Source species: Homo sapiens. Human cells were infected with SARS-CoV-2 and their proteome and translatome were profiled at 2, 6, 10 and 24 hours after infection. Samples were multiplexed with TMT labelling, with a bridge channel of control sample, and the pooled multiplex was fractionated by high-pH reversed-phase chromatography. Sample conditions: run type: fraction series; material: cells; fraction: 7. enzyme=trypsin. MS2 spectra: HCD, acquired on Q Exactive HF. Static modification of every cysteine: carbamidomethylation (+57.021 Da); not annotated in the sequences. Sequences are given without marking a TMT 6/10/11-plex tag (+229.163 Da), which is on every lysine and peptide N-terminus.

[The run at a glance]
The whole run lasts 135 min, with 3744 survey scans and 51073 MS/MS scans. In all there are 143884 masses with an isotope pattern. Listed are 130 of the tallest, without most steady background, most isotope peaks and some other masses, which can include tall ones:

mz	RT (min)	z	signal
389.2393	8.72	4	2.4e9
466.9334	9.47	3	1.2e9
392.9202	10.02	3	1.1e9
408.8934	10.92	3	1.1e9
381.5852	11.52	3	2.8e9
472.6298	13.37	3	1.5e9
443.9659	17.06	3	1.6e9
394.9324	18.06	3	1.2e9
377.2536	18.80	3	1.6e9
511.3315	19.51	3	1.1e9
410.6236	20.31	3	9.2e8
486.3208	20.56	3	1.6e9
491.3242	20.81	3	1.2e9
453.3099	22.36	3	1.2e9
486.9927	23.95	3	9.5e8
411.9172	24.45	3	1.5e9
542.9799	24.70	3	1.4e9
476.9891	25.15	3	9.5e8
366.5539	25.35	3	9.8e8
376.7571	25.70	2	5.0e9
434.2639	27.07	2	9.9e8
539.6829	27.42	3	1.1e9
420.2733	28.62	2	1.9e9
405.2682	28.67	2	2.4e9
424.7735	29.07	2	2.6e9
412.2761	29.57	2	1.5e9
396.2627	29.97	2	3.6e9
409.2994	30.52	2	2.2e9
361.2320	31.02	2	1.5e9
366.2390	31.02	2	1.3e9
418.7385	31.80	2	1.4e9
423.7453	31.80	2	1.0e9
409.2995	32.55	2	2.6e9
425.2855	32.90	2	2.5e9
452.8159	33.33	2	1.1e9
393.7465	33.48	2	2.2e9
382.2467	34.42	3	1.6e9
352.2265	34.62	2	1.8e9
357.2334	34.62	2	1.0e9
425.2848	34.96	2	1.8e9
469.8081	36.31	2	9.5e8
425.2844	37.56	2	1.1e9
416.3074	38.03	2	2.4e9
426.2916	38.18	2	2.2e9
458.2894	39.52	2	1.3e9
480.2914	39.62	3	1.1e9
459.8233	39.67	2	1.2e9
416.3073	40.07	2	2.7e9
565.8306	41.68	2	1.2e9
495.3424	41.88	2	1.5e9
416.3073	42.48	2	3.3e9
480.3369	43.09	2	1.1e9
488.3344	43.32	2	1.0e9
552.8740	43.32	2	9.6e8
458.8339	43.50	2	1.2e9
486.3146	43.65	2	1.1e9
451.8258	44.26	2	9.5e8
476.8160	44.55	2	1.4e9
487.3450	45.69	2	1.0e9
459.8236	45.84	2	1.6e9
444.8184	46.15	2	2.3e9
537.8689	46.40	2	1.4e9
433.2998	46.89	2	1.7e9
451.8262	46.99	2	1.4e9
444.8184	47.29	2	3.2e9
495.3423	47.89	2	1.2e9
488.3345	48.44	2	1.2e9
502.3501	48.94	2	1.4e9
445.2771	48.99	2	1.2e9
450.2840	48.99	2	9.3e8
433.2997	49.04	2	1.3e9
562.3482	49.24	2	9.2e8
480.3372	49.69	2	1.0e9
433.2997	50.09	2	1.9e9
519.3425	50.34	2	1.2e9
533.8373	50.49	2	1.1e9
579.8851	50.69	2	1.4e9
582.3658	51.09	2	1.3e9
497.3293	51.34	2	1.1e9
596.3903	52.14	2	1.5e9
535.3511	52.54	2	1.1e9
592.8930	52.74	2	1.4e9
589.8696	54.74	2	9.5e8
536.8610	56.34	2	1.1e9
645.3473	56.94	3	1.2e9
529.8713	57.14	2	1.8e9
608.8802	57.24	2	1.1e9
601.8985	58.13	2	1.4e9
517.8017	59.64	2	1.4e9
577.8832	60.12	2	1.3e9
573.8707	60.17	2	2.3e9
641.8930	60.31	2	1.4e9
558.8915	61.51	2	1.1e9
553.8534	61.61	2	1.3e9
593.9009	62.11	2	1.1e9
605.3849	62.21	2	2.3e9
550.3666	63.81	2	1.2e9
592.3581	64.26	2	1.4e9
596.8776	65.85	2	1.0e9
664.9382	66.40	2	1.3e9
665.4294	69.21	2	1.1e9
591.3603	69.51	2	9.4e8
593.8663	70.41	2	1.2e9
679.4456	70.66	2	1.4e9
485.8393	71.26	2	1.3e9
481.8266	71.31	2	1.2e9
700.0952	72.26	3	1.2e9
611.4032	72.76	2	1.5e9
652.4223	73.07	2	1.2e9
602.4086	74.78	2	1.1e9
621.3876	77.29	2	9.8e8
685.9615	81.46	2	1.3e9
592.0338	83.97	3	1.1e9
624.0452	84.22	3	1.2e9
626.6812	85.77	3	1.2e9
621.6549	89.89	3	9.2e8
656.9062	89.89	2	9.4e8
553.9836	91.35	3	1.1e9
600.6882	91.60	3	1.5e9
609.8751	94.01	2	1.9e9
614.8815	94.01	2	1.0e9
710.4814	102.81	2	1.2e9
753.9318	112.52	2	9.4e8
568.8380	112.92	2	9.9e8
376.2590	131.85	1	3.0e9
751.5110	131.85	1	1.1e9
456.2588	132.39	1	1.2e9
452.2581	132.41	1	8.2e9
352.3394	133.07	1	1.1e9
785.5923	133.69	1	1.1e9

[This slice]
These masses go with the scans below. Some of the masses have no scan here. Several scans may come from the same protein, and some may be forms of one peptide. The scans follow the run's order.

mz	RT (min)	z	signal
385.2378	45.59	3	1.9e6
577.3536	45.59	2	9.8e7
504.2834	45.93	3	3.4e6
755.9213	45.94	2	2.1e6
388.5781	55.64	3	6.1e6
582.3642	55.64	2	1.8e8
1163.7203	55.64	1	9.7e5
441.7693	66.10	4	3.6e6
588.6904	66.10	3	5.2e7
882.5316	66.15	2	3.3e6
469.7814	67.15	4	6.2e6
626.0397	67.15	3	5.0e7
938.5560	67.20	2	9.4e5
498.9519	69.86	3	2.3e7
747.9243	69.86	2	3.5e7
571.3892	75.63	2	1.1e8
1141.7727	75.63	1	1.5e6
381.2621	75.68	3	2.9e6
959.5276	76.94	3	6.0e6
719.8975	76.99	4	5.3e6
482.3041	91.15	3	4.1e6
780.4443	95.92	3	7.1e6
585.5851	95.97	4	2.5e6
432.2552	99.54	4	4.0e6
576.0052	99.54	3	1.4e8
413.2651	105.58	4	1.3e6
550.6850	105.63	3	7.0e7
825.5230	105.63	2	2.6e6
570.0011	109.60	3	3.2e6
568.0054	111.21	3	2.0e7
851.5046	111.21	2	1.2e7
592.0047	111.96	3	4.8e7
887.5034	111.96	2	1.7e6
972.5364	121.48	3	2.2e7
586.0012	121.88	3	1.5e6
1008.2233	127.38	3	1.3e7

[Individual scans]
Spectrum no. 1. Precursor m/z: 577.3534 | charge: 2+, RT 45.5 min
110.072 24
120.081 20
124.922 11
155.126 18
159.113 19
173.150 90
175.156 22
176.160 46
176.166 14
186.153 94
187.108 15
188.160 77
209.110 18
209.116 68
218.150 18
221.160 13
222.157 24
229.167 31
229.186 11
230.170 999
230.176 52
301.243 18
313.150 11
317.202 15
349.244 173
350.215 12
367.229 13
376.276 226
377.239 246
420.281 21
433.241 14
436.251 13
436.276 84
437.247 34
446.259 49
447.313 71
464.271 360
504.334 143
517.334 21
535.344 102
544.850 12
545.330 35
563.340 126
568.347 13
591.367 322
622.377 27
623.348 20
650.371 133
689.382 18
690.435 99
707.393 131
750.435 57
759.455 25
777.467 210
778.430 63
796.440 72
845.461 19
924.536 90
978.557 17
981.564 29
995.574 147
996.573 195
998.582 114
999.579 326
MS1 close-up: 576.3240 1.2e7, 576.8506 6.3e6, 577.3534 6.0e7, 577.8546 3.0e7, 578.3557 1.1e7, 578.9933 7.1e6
Plausible peptides:
#1 FSVSGAK - confident
From: Neuroblast differentiation-associated protein AHNAK (AHNAK, Q09666)
Peak identities:
y1 376.28
y2 447.31
y3 504.33
y4 591.37
y5 690.44
y6 777.47
b1 377.24
b2 464.27
b3 563.34
b4 650.37
b5 707.39
b6 778.43
y6-H2O 759.46
b2-H2O 446.26
b3-H2O 545.33
b5-H2O 689.38
a1 349.24
a2 436.28
a3 535.34
a4 622.38
a6 750.44
precursor-H2O++ 568.35
internal SV-CO 159.11
internal SV 187.11
F immonium 120.08
tag ion 230.17

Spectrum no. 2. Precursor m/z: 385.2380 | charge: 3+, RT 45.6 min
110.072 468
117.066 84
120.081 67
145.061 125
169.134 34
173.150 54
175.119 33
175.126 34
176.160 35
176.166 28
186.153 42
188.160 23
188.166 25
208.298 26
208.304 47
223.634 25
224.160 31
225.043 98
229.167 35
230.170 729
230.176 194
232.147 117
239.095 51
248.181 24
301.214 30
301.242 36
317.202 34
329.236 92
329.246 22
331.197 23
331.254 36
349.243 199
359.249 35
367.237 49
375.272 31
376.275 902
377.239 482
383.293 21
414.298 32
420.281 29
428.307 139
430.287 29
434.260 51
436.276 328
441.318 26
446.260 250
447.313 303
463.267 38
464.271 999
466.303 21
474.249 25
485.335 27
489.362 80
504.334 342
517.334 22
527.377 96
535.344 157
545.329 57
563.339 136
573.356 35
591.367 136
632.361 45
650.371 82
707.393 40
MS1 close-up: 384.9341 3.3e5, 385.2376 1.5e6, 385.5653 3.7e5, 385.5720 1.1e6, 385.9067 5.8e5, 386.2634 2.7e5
Same neutral mass as scan 1, at another charge and at about the same time. The peaks in common include scan 1's b2, b3, b4, b5, y1, y2, y3 and y4.
Plausible peptides:
#1 FSVSGAK - confident
From: Neuroblast differentiation-associated protein AHNAK (AHNAK, Q09666)
Peak identities:
y1 376.28
y2 447.31
y2++ 224.16
y3 504.33
y4 591.37
b1 377.24
b2 464.27
b3 563.34
b4 650.37
b5 707.39
y1-NH3 359.25
y2-NH3 430.29
y4-H2O 573.36
b2-H2O 446.26
b3-H2O 545.33
b4-H2O 632.36
a1 349.24
a2 436.28
a3 535.34
internal SG-CO 117.07
internal SG 145.06
F immonium 120.08
tag ion 230.17

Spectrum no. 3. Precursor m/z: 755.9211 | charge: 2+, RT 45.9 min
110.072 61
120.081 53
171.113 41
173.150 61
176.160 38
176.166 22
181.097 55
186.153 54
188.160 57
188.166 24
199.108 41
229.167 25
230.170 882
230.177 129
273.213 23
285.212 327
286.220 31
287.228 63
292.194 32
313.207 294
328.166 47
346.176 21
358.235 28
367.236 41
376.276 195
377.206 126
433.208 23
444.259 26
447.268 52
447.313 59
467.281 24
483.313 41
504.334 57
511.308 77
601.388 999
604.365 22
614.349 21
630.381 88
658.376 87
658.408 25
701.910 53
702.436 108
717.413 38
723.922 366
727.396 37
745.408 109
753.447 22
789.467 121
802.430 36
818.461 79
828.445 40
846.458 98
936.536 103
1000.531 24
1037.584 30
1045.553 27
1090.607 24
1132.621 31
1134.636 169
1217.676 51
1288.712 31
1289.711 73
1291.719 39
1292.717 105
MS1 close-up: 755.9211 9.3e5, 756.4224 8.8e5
Plausible peptides:
#1 M[+15.9949]PTFSTPGAK - confident
From: Neuroblast differentiation-associated protein AHNAK (AHNAK, Q09666)
Peak identities:
y1 376.28
y2 447.31
y3 504.33
y4 601.39
y5 702.44
y6 789.47
y7 936.54
y8 1037.58
y9 1134.64
b1 377.21
b3-CH4SO 511.31
b4-CH4SO 658.38
b5-CH4SO 745.41
b6-CH4SO 846.46
b8-CH4SO 1000.53
precursor-CH4SO++ 723.92
internal PTF-H2O 328.17
internal PTF 346.18
internal PTFS 433.21
F immonium 120.08
tag ion 230.17

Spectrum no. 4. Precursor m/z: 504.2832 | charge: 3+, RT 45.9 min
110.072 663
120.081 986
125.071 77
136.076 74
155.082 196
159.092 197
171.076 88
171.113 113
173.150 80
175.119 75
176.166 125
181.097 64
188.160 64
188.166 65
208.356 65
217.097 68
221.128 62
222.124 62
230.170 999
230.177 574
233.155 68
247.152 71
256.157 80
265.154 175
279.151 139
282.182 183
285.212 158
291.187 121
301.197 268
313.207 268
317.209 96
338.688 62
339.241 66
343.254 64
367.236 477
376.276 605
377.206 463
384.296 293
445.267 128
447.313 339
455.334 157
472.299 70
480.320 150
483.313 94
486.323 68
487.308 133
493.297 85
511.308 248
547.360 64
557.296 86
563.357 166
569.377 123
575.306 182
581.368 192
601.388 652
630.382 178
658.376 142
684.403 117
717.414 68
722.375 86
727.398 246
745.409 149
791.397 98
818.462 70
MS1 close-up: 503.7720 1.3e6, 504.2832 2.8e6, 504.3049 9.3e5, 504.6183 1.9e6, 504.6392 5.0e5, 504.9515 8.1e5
The same neutral mass as scan 3, in a different charge state and at about the same time. Recurring here: that scan's b1, y1, y2 and y4.
Plausible peptides:
#1 M[+15.9949]PTFSTPGAK - confident
From: Neuroblast differentiation-associated protein AHNAK (AHNAK, Q09666)
Peak identities:
y1 376.28
y2 447.31
y4 601.39
y4++ 301.20
b1 377.21
b3 575.31
b4 722.38
y3-H2O 486.32
y3-NH3 487.31
b3-CH4SO 511.31
b3-H2O 557.30
b4-CH4SO 658.38
b5-CH4SO 745.41
b5-H2O 791.40
F immonium 120.08
tag ion 230.17

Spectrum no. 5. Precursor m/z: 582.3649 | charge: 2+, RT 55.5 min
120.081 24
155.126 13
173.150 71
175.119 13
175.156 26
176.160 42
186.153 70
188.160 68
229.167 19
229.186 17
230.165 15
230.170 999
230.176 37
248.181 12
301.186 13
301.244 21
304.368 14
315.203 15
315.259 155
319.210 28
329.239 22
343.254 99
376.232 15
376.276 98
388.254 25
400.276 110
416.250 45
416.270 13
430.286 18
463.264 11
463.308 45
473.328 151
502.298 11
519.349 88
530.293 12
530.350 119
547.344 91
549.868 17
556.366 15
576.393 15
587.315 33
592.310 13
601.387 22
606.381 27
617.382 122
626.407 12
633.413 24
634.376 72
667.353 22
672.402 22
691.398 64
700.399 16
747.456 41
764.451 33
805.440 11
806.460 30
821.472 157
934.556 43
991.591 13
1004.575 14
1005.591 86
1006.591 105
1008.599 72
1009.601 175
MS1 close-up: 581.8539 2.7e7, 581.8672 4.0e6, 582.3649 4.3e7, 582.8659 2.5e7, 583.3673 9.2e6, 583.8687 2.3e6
Plausible peptides:
#1 IGFSGPK - confident
From: Neuroblast differentiation-associated protein AHNAK (AHNAK, Q09666)
Peak identities:
y1 376.28
y2 473.33
y3 530.35
y4 617.38
y5 764.45
y6 821.47
b1 343.25
b2 400.28
b3 547.34
b4 634.38
b5 691.40
a1 315.26
a3 519.35
a4 606.38
F immonium 120.08
tag ion 230.17

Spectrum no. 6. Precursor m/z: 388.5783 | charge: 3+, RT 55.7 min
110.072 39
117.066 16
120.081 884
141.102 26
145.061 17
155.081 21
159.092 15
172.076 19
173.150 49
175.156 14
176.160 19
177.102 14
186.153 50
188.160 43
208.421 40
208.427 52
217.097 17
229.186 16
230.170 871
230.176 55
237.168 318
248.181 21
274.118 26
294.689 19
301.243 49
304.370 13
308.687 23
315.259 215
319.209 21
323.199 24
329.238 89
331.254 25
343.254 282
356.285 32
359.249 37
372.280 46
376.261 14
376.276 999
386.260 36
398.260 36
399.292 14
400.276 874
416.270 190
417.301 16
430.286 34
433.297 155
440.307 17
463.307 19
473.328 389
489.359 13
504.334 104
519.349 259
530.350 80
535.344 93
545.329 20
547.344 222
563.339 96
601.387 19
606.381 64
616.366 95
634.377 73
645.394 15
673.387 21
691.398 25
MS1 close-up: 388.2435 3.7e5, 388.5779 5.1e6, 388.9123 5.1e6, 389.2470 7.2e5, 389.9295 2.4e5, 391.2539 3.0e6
Same neutral mass as scan 5, in a different charge state and at about the same time. Recurring here: that scan's b1, b2, b3, b4, b5, y1, y2 and y3.
Plausible peptides:
#1 IGFSGPK - confident
From: Neuroblast differentiation-associated protein AHNAK (AHNAK, Q09666)
Peak identities:
y1 376.28
y2 473.33
y2++ 237.17
y3 530.35
b1 343.25
b2 400.28
b3 547.34
b4 634.38
b5 691.40
y1-NH3 359.25
b4-H2O 616.37
b5-H2O 673.39
a1 315.26
a2 372.28
a3 519.35
a4 606.38
internal SG-CO 117.07
internal SG 145.06
internal GP 155.08
F immonium 120.08
tag ion 230.17

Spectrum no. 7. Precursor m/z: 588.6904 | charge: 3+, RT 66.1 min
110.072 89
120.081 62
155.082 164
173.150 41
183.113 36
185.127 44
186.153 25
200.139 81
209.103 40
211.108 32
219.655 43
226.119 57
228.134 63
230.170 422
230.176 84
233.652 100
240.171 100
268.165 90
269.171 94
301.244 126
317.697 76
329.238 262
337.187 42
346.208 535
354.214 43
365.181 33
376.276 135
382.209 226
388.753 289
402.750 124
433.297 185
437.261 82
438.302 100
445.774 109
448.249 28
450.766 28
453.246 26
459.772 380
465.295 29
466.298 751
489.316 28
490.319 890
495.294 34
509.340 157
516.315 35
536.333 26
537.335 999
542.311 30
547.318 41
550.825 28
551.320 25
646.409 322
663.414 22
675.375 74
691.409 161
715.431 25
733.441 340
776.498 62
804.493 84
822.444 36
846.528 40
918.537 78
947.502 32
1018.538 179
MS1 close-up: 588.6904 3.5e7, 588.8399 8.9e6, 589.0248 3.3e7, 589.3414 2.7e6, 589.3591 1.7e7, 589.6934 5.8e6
Plausible peptides:
#1 VHAPGLNLSGVGGK - confident
From: Neuroblast differentiation-associated protein AHNAK (AHNAK, Q09666)
Peak identities:
y1 376.28
y2 433.30
y3 490.32
y5 646.41
y6 733.44
y7 846.53
b1 329.24
b2 466.30
b2++ 233.65
b3 537.34
b3++ 269.17
b4++ 317.70
b5 691.41
b5++ 346.21
b6 804.49
b6++ 402.75
b7 918.54
b7++ 459.77
b8++ 516.32
y6-H2O 715.43
b7-H2O++ 450.77
b9-H2O++ 550.83
b9-NH3++ 551.32
a1 301.24
a2 438.30
a3 509.34
a5 663.41
a6 776.50
internal PG 155.08
internal LN-CO 200.14
internal HA 209.10
internal APG 226.12
internal LN 228.13
internal PGL 268.17
internal PGLN 382.21
internal PGLNL 495.29
H immonium 110.07
tag ion 230.17

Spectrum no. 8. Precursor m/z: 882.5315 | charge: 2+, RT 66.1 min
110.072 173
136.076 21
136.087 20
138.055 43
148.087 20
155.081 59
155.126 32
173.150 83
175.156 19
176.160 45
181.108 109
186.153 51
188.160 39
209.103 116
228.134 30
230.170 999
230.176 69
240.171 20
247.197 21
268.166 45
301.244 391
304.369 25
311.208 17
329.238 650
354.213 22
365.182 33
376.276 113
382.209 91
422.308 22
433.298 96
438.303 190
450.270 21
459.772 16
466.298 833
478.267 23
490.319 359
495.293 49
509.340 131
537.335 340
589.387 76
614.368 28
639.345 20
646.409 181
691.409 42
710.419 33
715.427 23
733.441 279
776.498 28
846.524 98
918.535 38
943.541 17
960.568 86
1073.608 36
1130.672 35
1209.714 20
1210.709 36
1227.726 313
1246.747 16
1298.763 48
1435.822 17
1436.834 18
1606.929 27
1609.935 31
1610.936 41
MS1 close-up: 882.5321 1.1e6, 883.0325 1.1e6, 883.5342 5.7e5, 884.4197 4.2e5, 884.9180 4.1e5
Same neutral mass as scan 7, at another charge and at about the same time. The peaks in common include that scan's b7, b7++, y1, y2, y3, y5, y6 and y7.
Plausible peptides:
#1 VHAPGLNLSGVGGK - confident
From: Neuroblast differentiation-associated protein AHNAK (AHNAK, Q09666)
Peak identities:
y1 376.28
y2 433.30
y3 490.32
y4 589.39
y5 646.41
y6 733.44
y7 846.52
y8 960.57
y10 1130.67
y11 1227.73
y11++ 614.37
y12 1298.76
y13 1435.82
b1 329.24
b2 466.30
b3 537.34
b5 691.41
b7 918.54
b7++ 459.77
y6-H2O 715.43
y8-NH3 943.54
y11-H2O 1209.71
y11-NH3 1210.71
a1 301.24
a2 438.30
a3 509.34
internal PG 155.08
internal HA-CO 181.11
internal HA 209.10
internal LN 228.13
internal PGL 268.17
internal PGLN 382.21
internal PGLNL 495.29
H immonium 110.07
tag ion 230.17
y13 iso1 1436.83

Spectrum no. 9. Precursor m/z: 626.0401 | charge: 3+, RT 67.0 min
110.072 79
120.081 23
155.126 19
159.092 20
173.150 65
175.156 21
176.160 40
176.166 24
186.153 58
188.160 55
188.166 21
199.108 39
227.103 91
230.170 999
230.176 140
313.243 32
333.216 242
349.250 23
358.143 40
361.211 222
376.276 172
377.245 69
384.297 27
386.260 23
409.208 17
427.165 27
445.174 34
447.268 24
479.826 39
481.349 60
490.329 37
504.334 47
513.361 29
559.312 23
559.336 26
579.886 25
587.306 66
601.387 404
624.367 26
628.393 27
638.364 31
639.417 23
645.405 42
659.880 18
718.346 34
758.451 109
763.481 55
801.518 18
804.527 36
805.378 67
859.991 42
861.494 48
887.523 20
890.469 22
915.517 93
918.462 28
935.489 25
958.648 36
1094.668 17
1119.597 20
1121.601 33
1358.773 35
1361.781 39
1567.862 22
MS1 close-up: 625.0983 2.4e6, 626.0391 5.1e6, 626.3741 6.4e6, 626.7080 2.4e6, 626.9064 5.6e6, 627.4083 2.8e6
Plausible peptides:
#1 MPEMSIKPQK - confident
From: Neuroblast differentiation-associated protein AHNAK (AHNAK, Q09666)
Peak identities:
y1 376.28
y2 504.33
y3 601.39
y4 958.65
y4++ 479.83
y6++ 579.89
y7++ 645.41
y9++ 758.45
b1 361.21
b3 587.31
b4 718.35
b5 805.38
b6 918.46
b7++ 638.36
a1 333.22
a3 559.31
a6 890.47
internal PEM 358.14
internal PEMS 445.17
internal PEMSIK 915.52
tag ion 230.17

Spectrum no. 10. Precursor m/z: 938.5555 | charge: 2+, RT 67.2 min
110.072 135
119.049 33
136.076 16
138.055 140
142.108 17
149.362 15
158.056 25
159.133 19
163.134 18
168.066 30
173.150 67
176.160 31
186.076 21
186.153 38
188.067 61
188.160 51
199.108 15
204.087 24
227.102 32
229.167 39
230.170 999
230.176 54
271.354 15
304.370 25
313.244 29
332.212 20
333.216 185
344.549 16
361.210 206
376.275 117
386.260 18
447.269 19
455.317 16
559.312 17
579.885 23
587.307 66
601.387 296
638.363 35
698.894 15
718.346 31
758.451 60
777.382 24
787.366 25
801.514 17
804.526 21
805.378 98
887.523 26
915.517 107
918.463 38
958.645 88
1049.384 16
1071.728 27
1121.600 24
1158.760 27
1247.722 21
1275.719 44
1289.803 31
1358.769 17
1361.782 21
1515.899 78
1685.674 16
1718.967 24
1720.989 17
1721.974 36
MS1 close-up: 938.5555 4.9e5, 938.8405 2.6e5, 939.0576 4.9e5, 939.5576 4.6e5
The same neutral mass as scan 9, at another charge and at about the same time. Shared peaks include that scan's b5, b6, b7++, y1, y3, y4, y6++ and y9++.
Plausible peptides:
#1 MPEMSIKPQK - confident
From: Neuroblast differentiation-associated protein AHNAK (AHNAK, Q09666)
Peak identities:
y1 376.28
y3 601.39
y4 958.65
y5 1071.73
y6 1158.76
y6++ 579.89
y7 1289.80
y9 1515.90
y9++ 758.45
b1 361.21
b3 587.31
b4 718.35
b5 805.38
b6 918.46
b7 1275.72
b7++ 638.36
b5-H2O 787.37
a1 333.22
a3 559.31
a5 777.38
a7 1247.72
internal PEMSIK 915.52
tag ion 230.17

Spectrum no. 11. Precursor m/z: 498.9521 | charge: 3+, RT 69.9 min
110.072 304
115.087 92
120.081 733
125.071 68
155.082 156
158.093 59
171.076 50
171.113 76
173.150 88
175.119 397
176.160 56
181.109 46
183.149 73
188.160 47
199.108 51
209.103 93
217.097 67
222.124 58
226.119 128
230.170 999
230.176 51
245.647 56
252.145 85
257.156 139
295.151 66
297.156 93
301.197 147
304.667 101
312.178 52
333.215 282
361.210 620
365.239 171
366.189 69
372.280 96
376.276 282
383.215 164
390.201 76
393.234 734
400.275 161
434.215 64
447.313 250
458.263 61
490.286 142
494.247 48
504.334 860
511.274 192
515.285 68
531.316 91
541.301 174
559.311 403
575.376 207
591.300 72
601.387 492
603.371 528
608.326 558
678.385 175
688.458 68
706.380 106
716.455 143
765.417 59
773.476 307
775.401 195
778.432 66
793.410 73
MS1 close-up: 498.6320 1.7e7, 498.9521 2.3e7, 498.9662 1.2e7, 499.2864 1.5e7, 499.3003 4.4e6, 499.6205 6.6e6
Relative to scan 3, the neutral mass is about 15.99 Da lighter. The peaks in common include scan 3's y1, y2, y3 and y4. Shifted by that mass: that scan's b1 to 361.21.
Plausible peptides:
#1 MPTFSTPGAK - confident
From: Neuroblast differentiation-associated protein AHNAK (AHNAK, Q09666)
Peak identities:
y1 376.28
y2 447.31
y3 504.33
y4 601.39
y4++ 301.20
b1 361.21
b2 458.26
b3 559.31
b4 706.38
b5 793.41
b3-H2O 541.30
b5-H2O 775.40
a1 333.22
a3 531.32
a4 678.39
a5 765.42
internal PGA 226.12
F immonium 120.08
tag ion 230.17
Probable co-eluting peptide: YPILGIPQAHR (3+), giving y1 175.12, y2 312.18, y3 383.22, b2 490.29, y4 511.27, b3 603.37, y5 608.33, b4 716.46, b5 773.48, y7 778.43

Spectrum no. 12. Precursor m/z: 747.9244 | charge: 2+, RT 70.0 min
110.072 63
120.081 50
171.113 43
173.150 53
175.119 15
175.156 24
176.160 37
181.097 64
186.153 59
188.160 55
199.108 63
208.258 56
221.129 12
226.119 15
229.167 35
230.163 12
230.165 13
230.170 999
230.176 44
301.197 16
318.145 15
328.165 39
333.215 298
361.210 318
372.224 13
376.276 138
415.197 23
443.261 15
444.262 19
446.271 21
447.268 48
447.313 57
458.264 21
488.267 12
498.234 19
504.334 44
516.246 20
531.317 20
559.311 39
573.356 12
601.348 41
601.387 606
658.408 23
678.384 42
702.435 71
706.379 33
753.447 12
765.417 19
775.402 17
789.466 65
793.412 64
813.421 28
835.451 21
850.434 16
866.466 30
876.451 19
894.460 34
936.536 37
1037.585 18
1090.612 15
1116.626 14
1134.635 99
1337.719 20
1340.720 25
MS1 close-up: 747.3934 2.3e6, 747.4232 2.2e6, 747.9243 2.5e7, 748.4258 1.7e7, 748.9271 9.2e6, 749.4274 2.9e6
The same neutral mass as scan 11, in a different charge state and at about the same time. The peaks in common include scan 11's b2, b3, b4, b5, y1, y2, y3 and y4.
Plausible peptides:
#1 MPTFSTPGAK - confident
From: Neuroblast differentiation-associated protein AHNAK (AHNAK, Q09666)
Peak identities:
y1 376.28
y2 447.31
y3 504.33
y4 601.39
y5 702.44
y6 789.47
y7 936.54
y8 1037.59
y9 1134.64
b1 361.21
b2 458.26
b3 559.31
b4 706.38
b5 793.41
b6 894.46
y9-H2O 1116.63
b5-H2O 775.40
b6-H2O 876.45
a1 333.22
a3 531.32
a4 678.38
a5 765.42
a6 866.47
internal PT-CO 171.11
internal PT-H2O 181.10
internal PT 199.11
internal PGA 226.12
F immonium 120.08
tag ion 230.17

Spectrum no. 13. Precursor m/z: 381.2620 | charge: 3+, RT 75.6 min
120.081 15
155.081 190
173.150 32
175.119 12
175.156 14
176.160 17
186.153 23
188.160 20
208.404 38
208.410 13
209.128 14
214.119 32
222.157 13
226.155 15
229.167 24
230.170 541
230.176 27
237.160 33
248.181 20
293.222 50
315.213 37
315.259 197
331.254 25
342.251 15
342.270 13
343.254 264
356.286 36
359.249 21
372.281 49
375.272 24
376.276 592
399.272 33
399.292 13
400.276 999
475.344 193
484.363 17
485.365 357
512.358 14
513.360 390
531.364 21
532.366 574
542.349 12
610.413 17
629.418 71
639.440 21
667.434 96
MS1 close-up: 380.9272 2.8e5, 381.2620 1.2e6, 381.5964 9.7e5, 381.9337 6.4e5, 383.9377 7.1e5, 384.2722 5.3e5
Plausible peptides:
#1 IGIPGVK - confident
From: Neuroblast differentiation-associated protein AHNAK (AHNAK, Q09666)
Peak identities:
y1 376.28
y2 475.34
y3 532.37
y4 629.42
y4++ 315.21
b1 343.25
b2 400.28
b3 513.36
b4 610.41
b5 667.43
y1-NH3 359.25
a1 315.26
a2 372.28
a3 485.37
a5 639.44
internal PG 155.08
tag ion 230.17

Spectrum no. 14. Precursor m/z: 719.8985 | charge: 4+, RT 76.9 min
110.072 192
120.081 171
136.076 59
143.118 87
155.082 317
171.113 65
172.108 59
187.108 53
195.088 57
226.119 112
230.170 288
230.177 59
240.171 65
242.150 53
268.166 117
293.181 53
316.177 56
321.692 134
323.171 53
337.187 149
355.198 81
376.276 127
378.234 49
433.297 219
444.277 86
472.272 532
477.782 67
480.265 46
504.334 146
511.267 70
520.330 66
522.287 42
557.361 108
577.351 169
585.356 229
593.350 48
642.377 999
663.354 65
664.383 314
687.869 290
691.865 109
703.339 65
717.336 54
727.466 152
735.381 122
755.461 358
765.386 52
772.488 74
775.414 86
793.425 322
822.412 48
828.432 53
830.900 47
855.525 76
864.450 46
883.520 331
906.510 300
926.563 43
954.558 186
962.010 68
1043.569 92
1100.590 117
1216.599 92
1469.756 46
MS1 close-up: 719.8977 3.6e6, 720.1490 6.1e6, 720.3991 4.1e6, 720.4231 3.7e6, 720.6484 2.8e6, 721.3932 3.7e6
Plausible peptides:
#1 GGQIGLQAPGLSVSGPQGHLESGSGK - confident
From: Neuroblast differentiation-associated protein AHNAK (AHNAK, Q09666)
Peak identities:
y1 376.28
y2 433.30
y3 520.33
y4 577.35
y5 664.38
y6 793.43
y7 906.51
y8 1043.57
y8++ 522.29
y9 1100.59
y11++ 663.35
y12++ 691.87
y13 1469.76
y13++ 735.38
y15++ 828.43
y18++ 962.01
b3 472.27
b4 585.36
b5 642.38
b6 755.46
b7 883.52
b8 954.56
y6-H2O 775.41
a3 444.28
a4 557.36
a6 727.47
a7 855.53
a8 926.56
internal IG-CO 143.12
internal PG 155.08
internal IG 171.11
internal SV 187.11
internal GH 195.09
internal PQ 226.12
internal QI 242.15
internal PGL 268.17
internal PGLS 355.20
H immonium 110.07
tag ion 230.17

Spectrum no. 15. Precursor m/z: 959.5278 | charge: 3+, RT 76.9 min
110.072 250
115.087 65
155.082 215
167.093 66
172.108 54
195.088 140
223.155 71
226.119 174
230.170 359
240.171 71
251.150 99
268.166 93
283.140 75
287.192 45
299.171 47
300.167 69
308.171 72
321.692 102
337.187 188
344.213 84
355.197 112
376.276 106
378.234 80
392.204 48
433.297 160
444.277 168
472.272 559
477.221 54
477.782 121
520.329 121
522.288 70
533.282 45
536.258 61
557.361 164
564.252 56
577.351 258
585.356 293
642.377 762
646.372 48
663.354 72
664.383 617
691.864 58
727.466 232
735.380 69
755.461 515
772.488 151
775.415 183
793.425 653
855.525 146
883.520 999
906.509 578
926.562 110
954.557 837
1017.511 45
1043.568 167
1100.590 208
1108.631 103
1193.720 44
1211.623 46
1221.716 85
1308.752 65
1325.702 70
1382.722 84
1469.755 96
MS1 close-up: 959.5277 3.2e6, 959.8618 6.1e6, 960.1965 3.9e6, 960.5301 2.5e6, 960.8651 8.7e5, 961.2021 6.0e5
The same neutral mass as scan 14, in a different charge state and at about the same time. Shared peaks include that scan's y7, y8, y8++, y9, y11++, y12++, y13 and y13++.
Plausible peptides:
#1 GGQIGLQAPGLSVSGPQGHLESGSGK - confident
From: Neuroblast differentiation-associated protein AHNAK (AHNAK, Q09666)
Peak identities:
y1 376.28
y2 433.30
y3 520.33
y4 577.35
y5 664.38
y6 793.43
y7 906.51
y8 1043.57
y8++ 522.29
y9 1100.59
y11 1325.70
y11++ 663.35
y12 1382.72
y12++ 691.86
y13 1469.76
y13++ 735.38
b1 287.19
b2 344.21
b3 472.27
b4 585.36
b5 642.38
b6 755.46
b7 883.52
b8 954.56
b10 1108.63
b11 1221.72
b12 1308.75
y5-H2O 646.37
y6-H2O 775.42
y10-NH3 1211.62
a3 444.28
a4 557.36
a6 727.47
a7 855.53
a8 926.56
a11 1193.72
internal PG 155.08
internal GH-CO 167.09
internal GH 195.09
internal HL-CO 223.16
internal PQ 226.12
internal HL 251.15
internal PGL 268.17
internal GPQ 283.14
internal GQI 299.17
internal GHL 308.17
internal PGLS 355.20
internal PQGHL 533.28
H immonium 110.07
tag ion 230.17

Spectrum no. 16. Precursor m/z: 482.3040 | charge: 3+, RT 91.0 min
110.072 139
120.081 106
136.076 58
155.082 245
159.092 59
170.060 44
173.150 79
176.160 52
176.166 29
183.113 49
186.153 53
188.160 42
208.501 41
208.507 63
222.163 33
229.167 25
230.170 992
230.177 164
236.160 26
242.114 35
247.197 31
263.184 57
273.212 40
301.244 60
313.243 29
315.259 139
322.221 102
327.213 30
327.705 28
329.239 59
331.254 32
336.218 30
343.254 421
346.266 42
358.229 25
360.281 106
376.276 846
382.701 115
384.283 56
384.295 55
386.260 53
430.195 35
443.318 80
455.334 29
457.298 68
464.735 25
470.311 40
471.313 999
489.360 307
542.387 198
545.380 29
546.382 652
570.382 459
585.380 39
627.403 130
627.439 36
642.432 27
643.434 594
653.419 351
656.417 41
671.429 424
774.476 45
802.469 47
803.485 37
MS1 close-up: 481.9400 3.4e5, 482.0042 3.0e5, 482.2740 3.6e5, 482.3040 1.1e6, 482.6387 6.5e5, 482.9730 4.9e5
Plausible peptides:
#1 LQVTMPGIK - confident
From: Neuroblast differentiation-associated protein AHNAK (AHNAK, Q09666)
Peak identities:
y1 376.28
y2 489.36
y3 546.38
y4 643.43
y4++ 322.22
y5 774.48
b1 343.25
b2 471.31
b3 570.38
b4 671.43
b5 802.47
b4-H2O 653.42
a1 315.26
a2 443.32
a3 542.39
internal PG 155.08
tag ion 230.17

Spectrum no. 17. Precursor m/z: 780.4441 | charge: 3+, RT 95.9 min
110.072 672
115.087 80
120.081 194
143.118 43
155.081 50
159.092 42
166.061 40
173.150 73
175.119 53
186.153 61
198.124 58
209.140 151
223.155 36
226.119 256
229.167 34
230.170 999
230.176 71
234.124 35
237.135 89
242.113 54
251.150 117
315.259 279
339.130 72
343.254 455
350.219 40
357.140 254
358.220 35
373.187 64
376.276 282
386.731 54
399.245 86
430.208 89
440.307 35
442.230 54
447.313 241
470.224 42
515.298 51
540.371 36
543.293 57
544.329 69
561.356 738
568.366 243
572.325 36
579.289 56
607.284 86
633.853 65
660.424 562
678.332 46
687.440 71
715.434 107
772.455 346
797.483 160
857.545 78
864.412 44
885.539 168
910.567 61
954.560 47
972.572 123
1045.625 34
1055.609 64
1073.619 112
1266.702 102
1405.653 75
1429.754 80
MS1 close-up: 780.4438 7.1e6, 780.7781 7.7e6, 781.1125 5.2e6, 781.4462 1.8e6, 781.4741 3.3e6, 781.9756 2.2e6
Plausible peptides:
#1 LPQFGISTPGSDLHVNAK - confident
From: Neuroblast differentiation-associated protein AHNAK (AHNAK, Q09666)
Peak identities:
y1 376.28
y2 447.31
y3 561.36
y4 660.42
y5 797.48
y5++ 399.25
y6 910.57
y10 1266.70
y10++ 633.85
b1 343.25
b2 440.31
b3 568.37
b4 715.43
b5 772.46
b6 885.54
b7 972.57
b8 1073.62
b12 1429.75
y3-NH3 544.33
b7-H2O 954.56
b8-H2O 1055.61
a1 315.26
a3 540.37
a4 687.44
a6 857.55
a8 1045.63
internal PG 155.08
internal PQ-CO 198.12
internal HV-CO 209.14
internal LH-CO 223.16
internal PQ 226.12
internal HV 237.14
internal PGS 242.11
internal LH 251.15
internal LHV 350.22
internal PGSD 357.14
internal PQF 373.19
internal PQFG 430.21
internal PGSDL 470.22
internal PQFGI 543.29
internal PGSDLH 607.28
H immonium 110.07
F immonium 120.08
tag ion 230.17

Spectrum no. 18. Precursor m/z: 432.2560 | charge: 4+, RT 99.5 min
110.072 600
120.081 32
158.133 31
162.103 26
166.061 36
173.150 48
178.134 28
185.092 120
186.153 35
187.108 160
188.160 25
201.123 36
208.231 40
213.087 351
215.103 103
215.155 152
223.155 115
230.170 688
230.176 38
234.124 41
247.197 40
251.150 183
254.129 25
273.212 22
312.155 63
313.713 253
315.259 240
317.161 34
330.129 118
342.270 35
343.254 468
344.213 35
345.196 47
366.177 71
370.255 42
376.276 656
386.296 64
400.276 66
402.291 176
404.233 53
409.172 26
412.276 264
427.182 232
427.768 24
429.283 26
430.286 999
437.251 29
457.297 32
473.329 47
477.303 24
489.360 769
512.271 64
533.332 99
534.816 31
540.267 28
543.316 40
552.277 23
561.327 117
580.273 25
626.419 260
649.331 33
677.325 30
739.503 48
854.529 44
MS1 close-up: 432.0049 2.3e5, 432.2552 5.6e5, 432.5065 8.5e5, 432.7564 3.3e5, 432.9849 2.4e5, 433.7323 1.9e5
Plausible peptides:
#1 ISMPDVDLHLK - confident
From: Neuroblast differentiation-associated protein AHNAK (AHNAK, Q09666)
Peak identities:
y1 376.28
y2 489.36
y3 626.42
y3++ 313.71
y4 739.50
y4++ 370.26
y5 854.53
y5++ 427.77
y6++ 477.30
y7++ 534.82
b1 343.25
b2 430.29
b3 561.33
b2-H2O 412.28
b3-H2O 543.32
a1 315.26
a2 402.29
a3 533.33
internal PD-CO 185.09
internal DV-CO 187.11
internal PD 213.09
internal DV 215.10
internal LH-CO 223.16
internal LH 251.15
internal PDV 312.16
internal DVD 330.13
internal DLH 366.18
internal PDVD 427.18
internal PDVDL 540.27
internal PDVDLH 677.33
H immonium 110.07
tag ion 230.17

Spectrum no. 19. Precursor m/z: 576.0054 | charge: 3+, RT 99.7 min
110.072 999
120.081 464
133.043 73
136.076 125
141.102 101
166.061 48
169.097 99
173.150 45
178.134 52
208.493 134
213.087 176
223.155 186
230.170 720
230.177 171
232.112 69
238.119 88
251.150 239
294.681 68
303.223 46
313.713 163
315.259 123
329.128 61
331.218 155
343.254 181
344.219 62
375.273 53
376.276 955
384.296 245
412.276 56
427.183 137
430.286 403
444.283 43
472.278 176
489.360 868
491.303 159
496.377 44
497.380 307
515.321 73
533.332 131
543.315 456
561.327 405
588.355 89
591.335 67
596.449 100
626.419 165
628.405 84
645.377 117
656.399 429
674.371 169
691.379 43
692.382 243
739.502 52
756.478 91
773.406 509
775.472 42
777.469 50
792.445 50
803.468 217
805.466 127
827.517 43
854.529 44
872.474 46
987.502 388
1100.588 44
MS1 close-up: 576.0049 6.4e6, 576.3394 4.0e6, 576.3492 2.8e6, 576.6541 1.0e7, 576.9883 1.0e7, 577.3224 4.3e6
Same neutral mass as scan 18, in a different charge state and at about the same time. Recurring here: scan 18's b2, b3, y1, y2, y3, y3++, y4 and y5.
Plausible peptides:
#1 ISMPDVDLHLK - confident
From: Neuroblast differentiation-associated protein AHNAK (AHNAK, Q09666)
Peak identities:
y1 376.28
y2 489.36
y3 626.42
y3++ 313.71
y4 739.50
y5 854.53
y10++ 692.38
b1 343.25
b2 430.29
b3 561.33
b5 773.41
b6 872.47
b7 987.50
b8 1100.59
b2-H2O 412.28
b3-H2O 543.32
a1 315.26
a3 533.33
internal PD 213.09
internal LH-CO 223.16
internal LH 251.15
internal PDVD 427.18
H immonium 110.07
tag ion 230.17
Probable co-eluting peptide: TPYTIMFGPDK (3+), giving y2 491.30, y3 588.36, b3 591.34, y4 645.38, y5 792.45, b5 805.47

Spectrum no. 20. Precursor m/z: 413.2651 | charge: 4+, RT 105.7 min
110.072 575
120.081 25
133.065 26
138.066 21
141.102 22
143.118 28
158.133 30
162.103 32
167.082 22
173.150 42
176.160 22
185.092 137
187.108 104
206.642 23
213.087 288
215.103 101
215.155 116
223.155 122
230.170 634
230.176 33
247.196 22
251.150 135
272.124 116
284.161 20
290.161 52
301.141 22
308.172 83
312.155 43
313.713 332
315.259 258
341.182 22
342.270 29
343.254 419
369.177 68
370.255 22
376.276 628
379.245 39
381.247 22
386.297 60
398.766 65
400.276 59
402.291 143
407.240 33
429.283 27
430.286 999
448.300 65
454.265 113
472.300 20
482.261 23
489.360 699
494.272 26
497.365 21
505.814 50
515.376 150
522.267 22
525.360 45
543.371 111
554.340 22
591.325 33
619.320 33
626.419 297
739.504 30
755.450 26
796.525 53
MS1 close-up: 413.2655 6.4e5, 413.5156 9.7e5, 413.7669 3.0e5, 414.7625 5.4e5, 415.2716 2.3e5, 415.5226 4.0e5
Plausible peptides:
#1 ISIPDVGLHLK - confident
From: Neuroblast differentiation-associated protein AHNAK (AHNAK, Q09666)
Peak identities:
y1 376.28
y2 489.36
y3 626.42
y3++ 313.71
y4 739.50
y4++ 370.26
y5 796.53
y5++ 398.77
y6++ 448.30
y7++ 505.81
y8++ 554.34
b1 343.25
b2 430.29
b3 543.37
b5 755.45
b3-H2O 525.36
a1 315.26
a2 402.29
a3 515.38
internal PD-CO 185.09
internal DV-CO 187.11
internal PD 213.09
internal DV 215.10
internal LH-CO 223.16
internal LH 251.15
internal DVG 272.12
internal GLH 308.17
internal PDV 312.16
internal PDVG 369.18
internal VGLH 407.24
internal PDVGL 482.26
internal PDVGLH 619.32
H immonium 110.07
tag ion 230.17

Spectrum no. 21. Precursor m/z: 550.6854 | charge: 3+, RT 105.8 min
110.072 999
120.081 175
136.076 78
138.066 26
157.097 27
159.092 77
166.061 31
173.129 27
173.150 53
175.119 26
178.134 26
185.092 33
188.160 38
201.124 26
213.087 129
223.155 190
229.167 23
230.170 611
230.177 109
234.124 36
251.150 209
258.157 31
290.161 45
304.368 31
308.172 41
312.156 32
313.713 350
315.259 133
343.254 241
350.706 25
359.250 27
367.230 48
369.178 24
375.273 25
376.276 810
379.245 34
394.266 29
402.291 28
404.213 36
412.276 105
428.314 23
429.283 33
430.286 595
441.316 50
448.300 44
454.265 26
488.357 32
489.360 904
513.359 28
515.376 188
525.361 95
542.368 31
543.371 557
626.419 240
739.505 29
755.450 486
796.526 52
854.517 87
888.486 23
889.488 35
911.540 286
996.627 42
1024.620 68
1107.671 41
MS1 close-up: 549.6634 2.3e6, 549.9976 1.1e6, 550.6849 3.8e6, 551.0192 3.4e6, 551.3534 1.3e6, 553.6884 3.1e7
The same neutral mass as scan 20, at another charge and at about the same time. The peaks in common include scan 20's b5, y1, y2, y3, y3++, y4, y5 and y6++.
Plausible peptides:
#1 ISIPDVGLHLK - confident
From: Neuroblast differentiation-associated protein AHNAK (AHNAK, Q09666)
Peak identities:
y1 376.28
y2 489.36
y3 626.42
y3++ 313.71
y4 739.51
y5 796.53
y6++ 448.30
y8 1107.67
b1 343.25
b2 430.29
b3 543.37
b5 755.45
b6 854.52
b7 911.54
b8 1024.62
y1-NH3 359.25
b2-H2O 412.28
b3-H2O 525.36
a1 315.26
a2 402.29
a3 515.38
a8 996.63
internal VG 157.10
internal SI-CO 173.13
internal PD-CO 185.09
internal SI 201.12
internal PD 213.09
internal LH-CO 223.16
internal LH 251.15
internal GLH 308.17
internal PDV 312.16
internal PDVG 369.18
H immonium 110.07
tag ion 230.17

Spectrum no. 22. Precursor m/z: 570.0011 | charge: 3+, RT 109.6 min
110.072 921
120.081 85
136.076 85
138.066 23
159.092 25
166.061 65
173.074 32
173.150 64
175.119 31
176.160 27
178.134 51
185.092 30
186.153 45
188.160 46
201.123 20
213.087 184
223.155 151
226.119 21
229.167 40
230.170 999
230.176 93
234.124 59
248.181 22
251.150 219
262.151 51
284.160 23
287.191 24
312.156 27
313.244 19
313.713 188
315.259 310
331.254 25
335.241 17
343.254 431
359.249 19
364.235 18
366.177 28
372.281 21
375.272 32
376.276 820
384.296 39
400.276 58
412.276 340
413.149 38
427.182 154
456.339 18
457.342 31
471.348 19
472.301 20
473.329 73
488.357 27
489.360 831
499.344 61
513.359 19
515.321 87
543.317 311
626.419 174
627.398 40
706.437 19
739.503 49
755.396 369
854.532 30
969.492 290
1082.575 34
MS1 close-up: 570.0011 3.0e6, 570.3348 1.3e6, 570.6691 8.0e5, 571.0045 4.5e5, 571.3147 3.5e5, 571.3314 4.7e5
Relative to scan 19, this peptide measures about 18.01 Da lighter. Recurring here: scan 19's b1, y1, y2, y3, y3++, y4 and y5. Shifted by that mass: scan 19's b2 to 412.28, b3 to 543.32, b5 to 755.40, b7 to 969.49, b8 to 1082.58.
Plausible peptides:
#1 IS[-18.0106]MPDVDLHLK - fairly confident
From: Neuroblast differentiation-associated protein AHNAK (AHNAK, Q09666)
Peak identities:
y1 376.28
y2 489.36
y3 626.42
y3++ 313.71
y4 739.50
y5 854.53
b1 343.25
b2 412.28
b3 543.32
b5 755.40
b7 969.49
b8 1082.58
y1-NH3 359.25
y2-H2O 471.35
a1 315.26
a3 515.32
internal PD-CO 185.09
internal PD 213.09
internal LH-CO 223.16
internal LH 251.15
internal PDV 312.16
internal LHL 364.24
internal DLH 366.18
internal S[-18.0106]MPD 413.15
internal PDVD 427.18
H immonium 110.07
tag ion 230.17

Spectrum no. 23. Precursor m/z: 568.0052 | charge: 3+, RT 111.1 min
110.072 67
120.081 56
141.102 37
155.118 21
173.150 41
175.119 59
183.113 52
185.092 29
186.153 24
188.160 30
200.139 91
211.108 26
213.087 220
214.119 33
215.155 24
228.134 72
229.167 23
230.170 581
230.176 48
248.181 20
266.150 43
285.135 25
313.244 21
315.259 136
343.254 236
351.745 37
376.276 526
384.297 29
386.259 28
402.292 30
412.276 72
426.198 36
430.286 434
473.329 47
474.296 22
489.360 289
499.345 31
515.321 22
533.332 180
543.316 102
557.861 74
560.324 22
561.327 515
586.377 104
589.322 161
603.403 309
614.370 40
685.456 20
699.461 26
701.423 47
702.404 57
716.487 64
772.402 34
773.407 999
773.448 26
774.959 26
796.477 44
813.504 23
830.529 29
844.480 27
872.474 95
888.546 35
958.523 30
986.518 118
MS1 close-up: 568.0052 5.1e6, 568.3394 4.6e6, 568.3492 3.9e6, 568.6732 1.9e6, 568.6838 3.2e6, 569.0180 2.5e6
Plausible peptides:
#1 ISMPDVNLNLK - confident
From: Neuroblast differentiation-associated protein AHNAK (AHNAK, Q09666)
Peak identities:
y1 376.28
y2 489.36
y3 603.40
y4 716.49
y5 830.53
b1 343.25
b2 430.29
b3 561.33
b5 773.41
b6 872.47
b7 986.52
y3-NH3 586.38
y4-NH3 699.46
y5-NH3 813.50
b2-H2O 412.28
b3-H2O 543.32
a1 315.26
a2 402.29
a3 533.33
a6 844.48
a7 958.52
internal PD-CO 185.09
internal NL-CO 200.14
internal PD 213.09
internal VN 214.12
internal NL 228.13
internal PDVN 426.20
tag ion 230.17

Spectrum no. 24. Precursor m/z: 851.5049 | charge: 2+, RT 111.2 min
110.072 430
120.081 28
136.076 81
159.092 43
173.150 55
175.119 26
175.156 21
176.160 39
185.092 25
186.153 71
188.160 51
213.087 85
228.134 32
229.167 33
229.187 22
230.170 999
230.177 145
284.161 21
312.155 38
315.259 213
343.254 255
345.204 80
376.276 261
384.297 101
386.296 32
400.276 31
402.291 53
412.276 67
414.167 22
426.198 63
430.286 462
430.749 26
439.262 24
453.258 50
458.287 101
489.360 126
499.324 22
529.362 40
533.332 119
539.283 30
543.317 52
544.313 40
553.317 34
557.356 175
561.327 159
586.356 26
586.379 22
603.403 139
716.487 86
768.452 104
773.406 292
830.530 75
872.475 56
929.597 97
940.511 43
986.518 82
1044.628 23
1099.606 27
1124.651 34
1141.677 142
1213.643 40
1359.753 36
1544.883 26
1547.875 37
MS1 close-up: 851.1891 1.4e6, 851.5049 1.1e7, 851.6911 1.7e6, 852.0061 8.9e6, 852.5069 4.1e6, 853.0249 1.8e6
Same neutral mass as scan 23, at another charge and at about the same time. Recurring here: scan 23's b5, b6, b7, y1, y2, y3, y4 and y5.
Plausible peptides:
#1 ISMPDVNLNLK - confident
From: Neuroblast differentiation-associated protein AHNAK (AHNAK, Q09666)
Peak identities:
y1 376.28
y2 489.36
y3 603.40
y4 716.49
y5 830.53
y6 929.60
y7 1044.63
y8 1141.68
y10 1359.75
b1 343.25
b2 430.29
b3 561.33
b5 773.41
b6 872.48
b7 986.52
b8 1099.61
b9 1213.64
y3-NH3 586.38
y8-NH3 1124.65
b2-H2O 412.28
b3-H2O 543.32
a1 315.26
a2 402.29
a3 533.33
internal PD-CO 185.09
internal PD 213.09
internal NL 228.13
internal PDV 312.16
internal PDVN 426.20
internal PDVNL 539.28
tag ion 230.17

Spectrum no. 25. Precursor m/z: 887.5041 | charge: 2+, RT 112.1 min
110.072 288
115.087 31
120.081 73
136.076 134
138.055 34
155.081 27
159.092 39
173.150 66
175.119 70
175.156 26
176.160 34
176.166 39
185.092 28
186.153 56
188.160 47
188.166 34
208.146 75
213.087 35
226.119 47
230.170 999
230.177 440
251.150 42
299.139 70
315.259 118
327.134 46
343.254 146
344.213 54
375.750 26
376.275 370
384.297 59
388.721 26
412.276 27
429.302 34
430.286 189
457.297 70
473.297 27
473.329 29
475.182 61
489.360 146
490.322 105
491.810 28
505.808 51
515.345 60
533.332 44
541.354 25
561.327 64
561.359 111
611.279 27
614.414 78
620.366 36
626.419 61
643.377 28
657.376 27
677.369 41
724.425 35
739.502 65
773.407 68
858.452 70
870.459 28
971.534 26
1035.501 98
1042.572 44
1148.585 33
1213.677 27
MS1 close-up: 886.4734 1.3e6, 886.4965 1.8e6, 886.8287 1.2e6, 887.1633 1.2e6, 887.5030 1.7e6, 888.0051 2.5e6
Plausible peptides:
#1 ISMPDFDLHLK - confident
From: Neuroblast differentiation-associated protein AHNAK (AHNAK, Q09666)
Peak identities:
y1 376.28
y2 489.36
y3 626.42
y4 739.50
y8 1213.68
b1 343.25
b2 430.29
b3 561.33
b5 773.41
b7 1035.50
b8 1148.59
b2-H2O 412.28
a1 315.26
a3 533.33
internal PDFD 475.18
H immonium 110.07
F immonium 120.08
tag ion 230.17

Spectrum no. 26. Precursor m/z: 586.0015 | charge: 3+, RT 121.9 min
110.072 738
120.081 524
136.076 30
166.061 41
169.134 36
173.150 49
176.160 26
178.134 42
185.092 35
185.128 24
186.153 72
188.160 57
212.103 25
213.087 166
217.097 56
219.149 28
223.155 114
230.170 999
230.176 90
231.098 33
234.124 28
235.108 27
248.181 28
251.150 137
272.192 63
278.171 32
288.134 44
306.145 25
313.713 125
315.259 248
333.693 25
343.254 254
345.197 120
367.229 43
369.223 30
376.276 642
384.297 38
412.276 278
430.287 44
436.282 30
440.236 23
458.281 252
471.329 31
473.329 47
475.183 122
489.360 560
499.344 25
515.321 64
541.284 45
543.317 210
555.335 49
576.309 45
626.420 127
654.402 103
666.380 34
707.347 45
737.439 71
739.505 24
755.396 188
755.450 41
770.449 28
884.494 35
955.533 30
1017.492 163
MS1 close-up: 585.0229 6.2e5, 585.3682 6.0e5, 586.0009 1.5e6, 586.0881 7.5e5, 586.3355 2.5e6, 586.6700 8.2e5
Relative to scan 25, this peptide measures about 18.01 Da lighter. The peaks in common include scan 25's b1, y1, y2, y3 and y4. Moved by the same mass: scan 25's b2 to 412.28, b3 to 543.32, b5 to 755.40, b7 to 1017.49.
Plausible peptides:
#1 IS[-18.0106]MPDFDLHLK - leaning
From: Neuroblast differentiation-associated protein AHNAK (AHNAK, Q09666), if the peptide is right
Peak identities:
y1 376.28
y2 489.36
y3 626.42
y3++ 313.71
y4 739.51
b1 343.25
b2 412.28
b3 543.32
b5 755.40
b7 1017.49
a1 315.26
a3 515.32
internal PD-CO 185.09
internal PD 213.09
internal LH-CO 223.16
internal LH 251.15
internal PDFD 475.18
H immonium 110.07
F immonium 120.08
tag ion 230.17

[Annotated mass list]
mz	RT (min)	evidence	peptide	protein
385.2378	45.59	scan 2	FSVSGAK	AHNAK
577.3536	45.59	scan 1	FSVSGAK	AHNAK
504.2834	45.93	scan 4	M[+15.9949]PTFSTPGAK	AHNAK
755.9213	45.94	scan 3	M[+15.9949]PTFSTPGAK	AHNAK
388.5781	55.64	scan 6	IGFSGPK	AHNAK
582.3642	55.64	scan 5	IGFSGPK	AHNAK
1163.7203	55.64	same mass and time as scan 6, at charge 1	IGFSGPK	AHNAK
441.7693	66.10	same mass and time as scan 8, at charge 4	VHAPGLNLSGVGGK	AHNAK
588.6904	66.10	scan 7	VHAPGLNLSGVGGK	AHNAK
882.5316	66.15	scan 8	VHAPGLNLSGVGGK	AHNAK
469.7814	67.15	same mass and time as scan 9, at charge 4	MPEMSIKPQK	AHNAK
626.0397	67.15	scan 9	MPEMSIKPQK	AHNAK
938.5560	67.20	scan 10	MPEMSIKPQK	AHNAK
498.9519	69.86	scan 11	MPTFSTPGAK	AHNAK
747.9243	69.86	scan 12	MPTFSTPGAK	AHNAK
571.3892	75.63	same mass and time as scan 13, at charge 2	IGIPGVK	AHNAK
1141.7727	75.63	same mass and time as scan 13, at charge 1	IGIPGVK	AHNAK
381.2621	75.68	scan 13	IGIPGVK	AHNAK
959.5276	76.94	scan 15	GGQIGLQAPGLSVSGPQGHLESGSGK	AHNAK
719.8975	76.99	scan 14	GGQIGLQAPGLSVSGPQGHLESGSGK	AHNAK
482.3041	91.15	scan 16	LQVTMPGIK	AHNAK
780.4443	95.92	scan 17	LPQFGISTPGSDLHVNAK	AHNAK
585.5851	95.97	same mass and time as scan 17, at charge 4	LPQFGISTPGSDLHVNAK	AHNAK
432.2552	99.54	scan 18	ISMPDVDLHLK	AHNAK
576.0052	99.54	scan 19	ISMPDVDLHLK	AHNAK
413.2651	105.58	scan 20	ISIPDVGLHLK	AHNAK
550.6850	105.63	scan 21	ISIPDVGLHLK	AHNAK
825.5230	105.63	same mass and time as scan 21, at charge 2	ISIPDVGLHLK	AHNAK
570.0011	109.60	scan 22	IS[-18.0106]MPDVDLHLK	AHNAK
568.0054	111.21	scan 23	ISMPDVNLNLK	AHNAK
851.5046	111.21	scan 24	ISMPDVNLNLK	AHNAK
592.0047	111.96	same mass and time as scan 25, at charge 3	ISMPDFDLHLK	AHNAK
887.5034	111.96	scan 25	ISMPDFDLHLK	AHNAK
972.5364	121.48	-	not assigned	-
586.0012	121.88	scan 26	IS[-18.0106]MPDFDLHLK (uncertain)	AHNAK, if the peptide is right
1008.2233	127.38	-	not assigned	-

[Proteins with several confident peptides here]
- Scans 1, 2, 3, 4, 5, 6, 7, 8, 9, 10, 11, 12, 13, 14, 15, 16, 17, 18, 19, 20, 21, 22, 23, 24 and 25: 13 peptides of Neuroblast differentiation-associated protein AHNAK (AHNAK, Q09666). These scans cover residues 244-252, 439-445, 633-642, 818-828, 1441-1461, 2184-2194, 2579-2589, 4930-4936, 5241-5247, 5324-5337, 5408-5425 and 5630-5655 of its 5890 residues. Scan 26 may belong here too.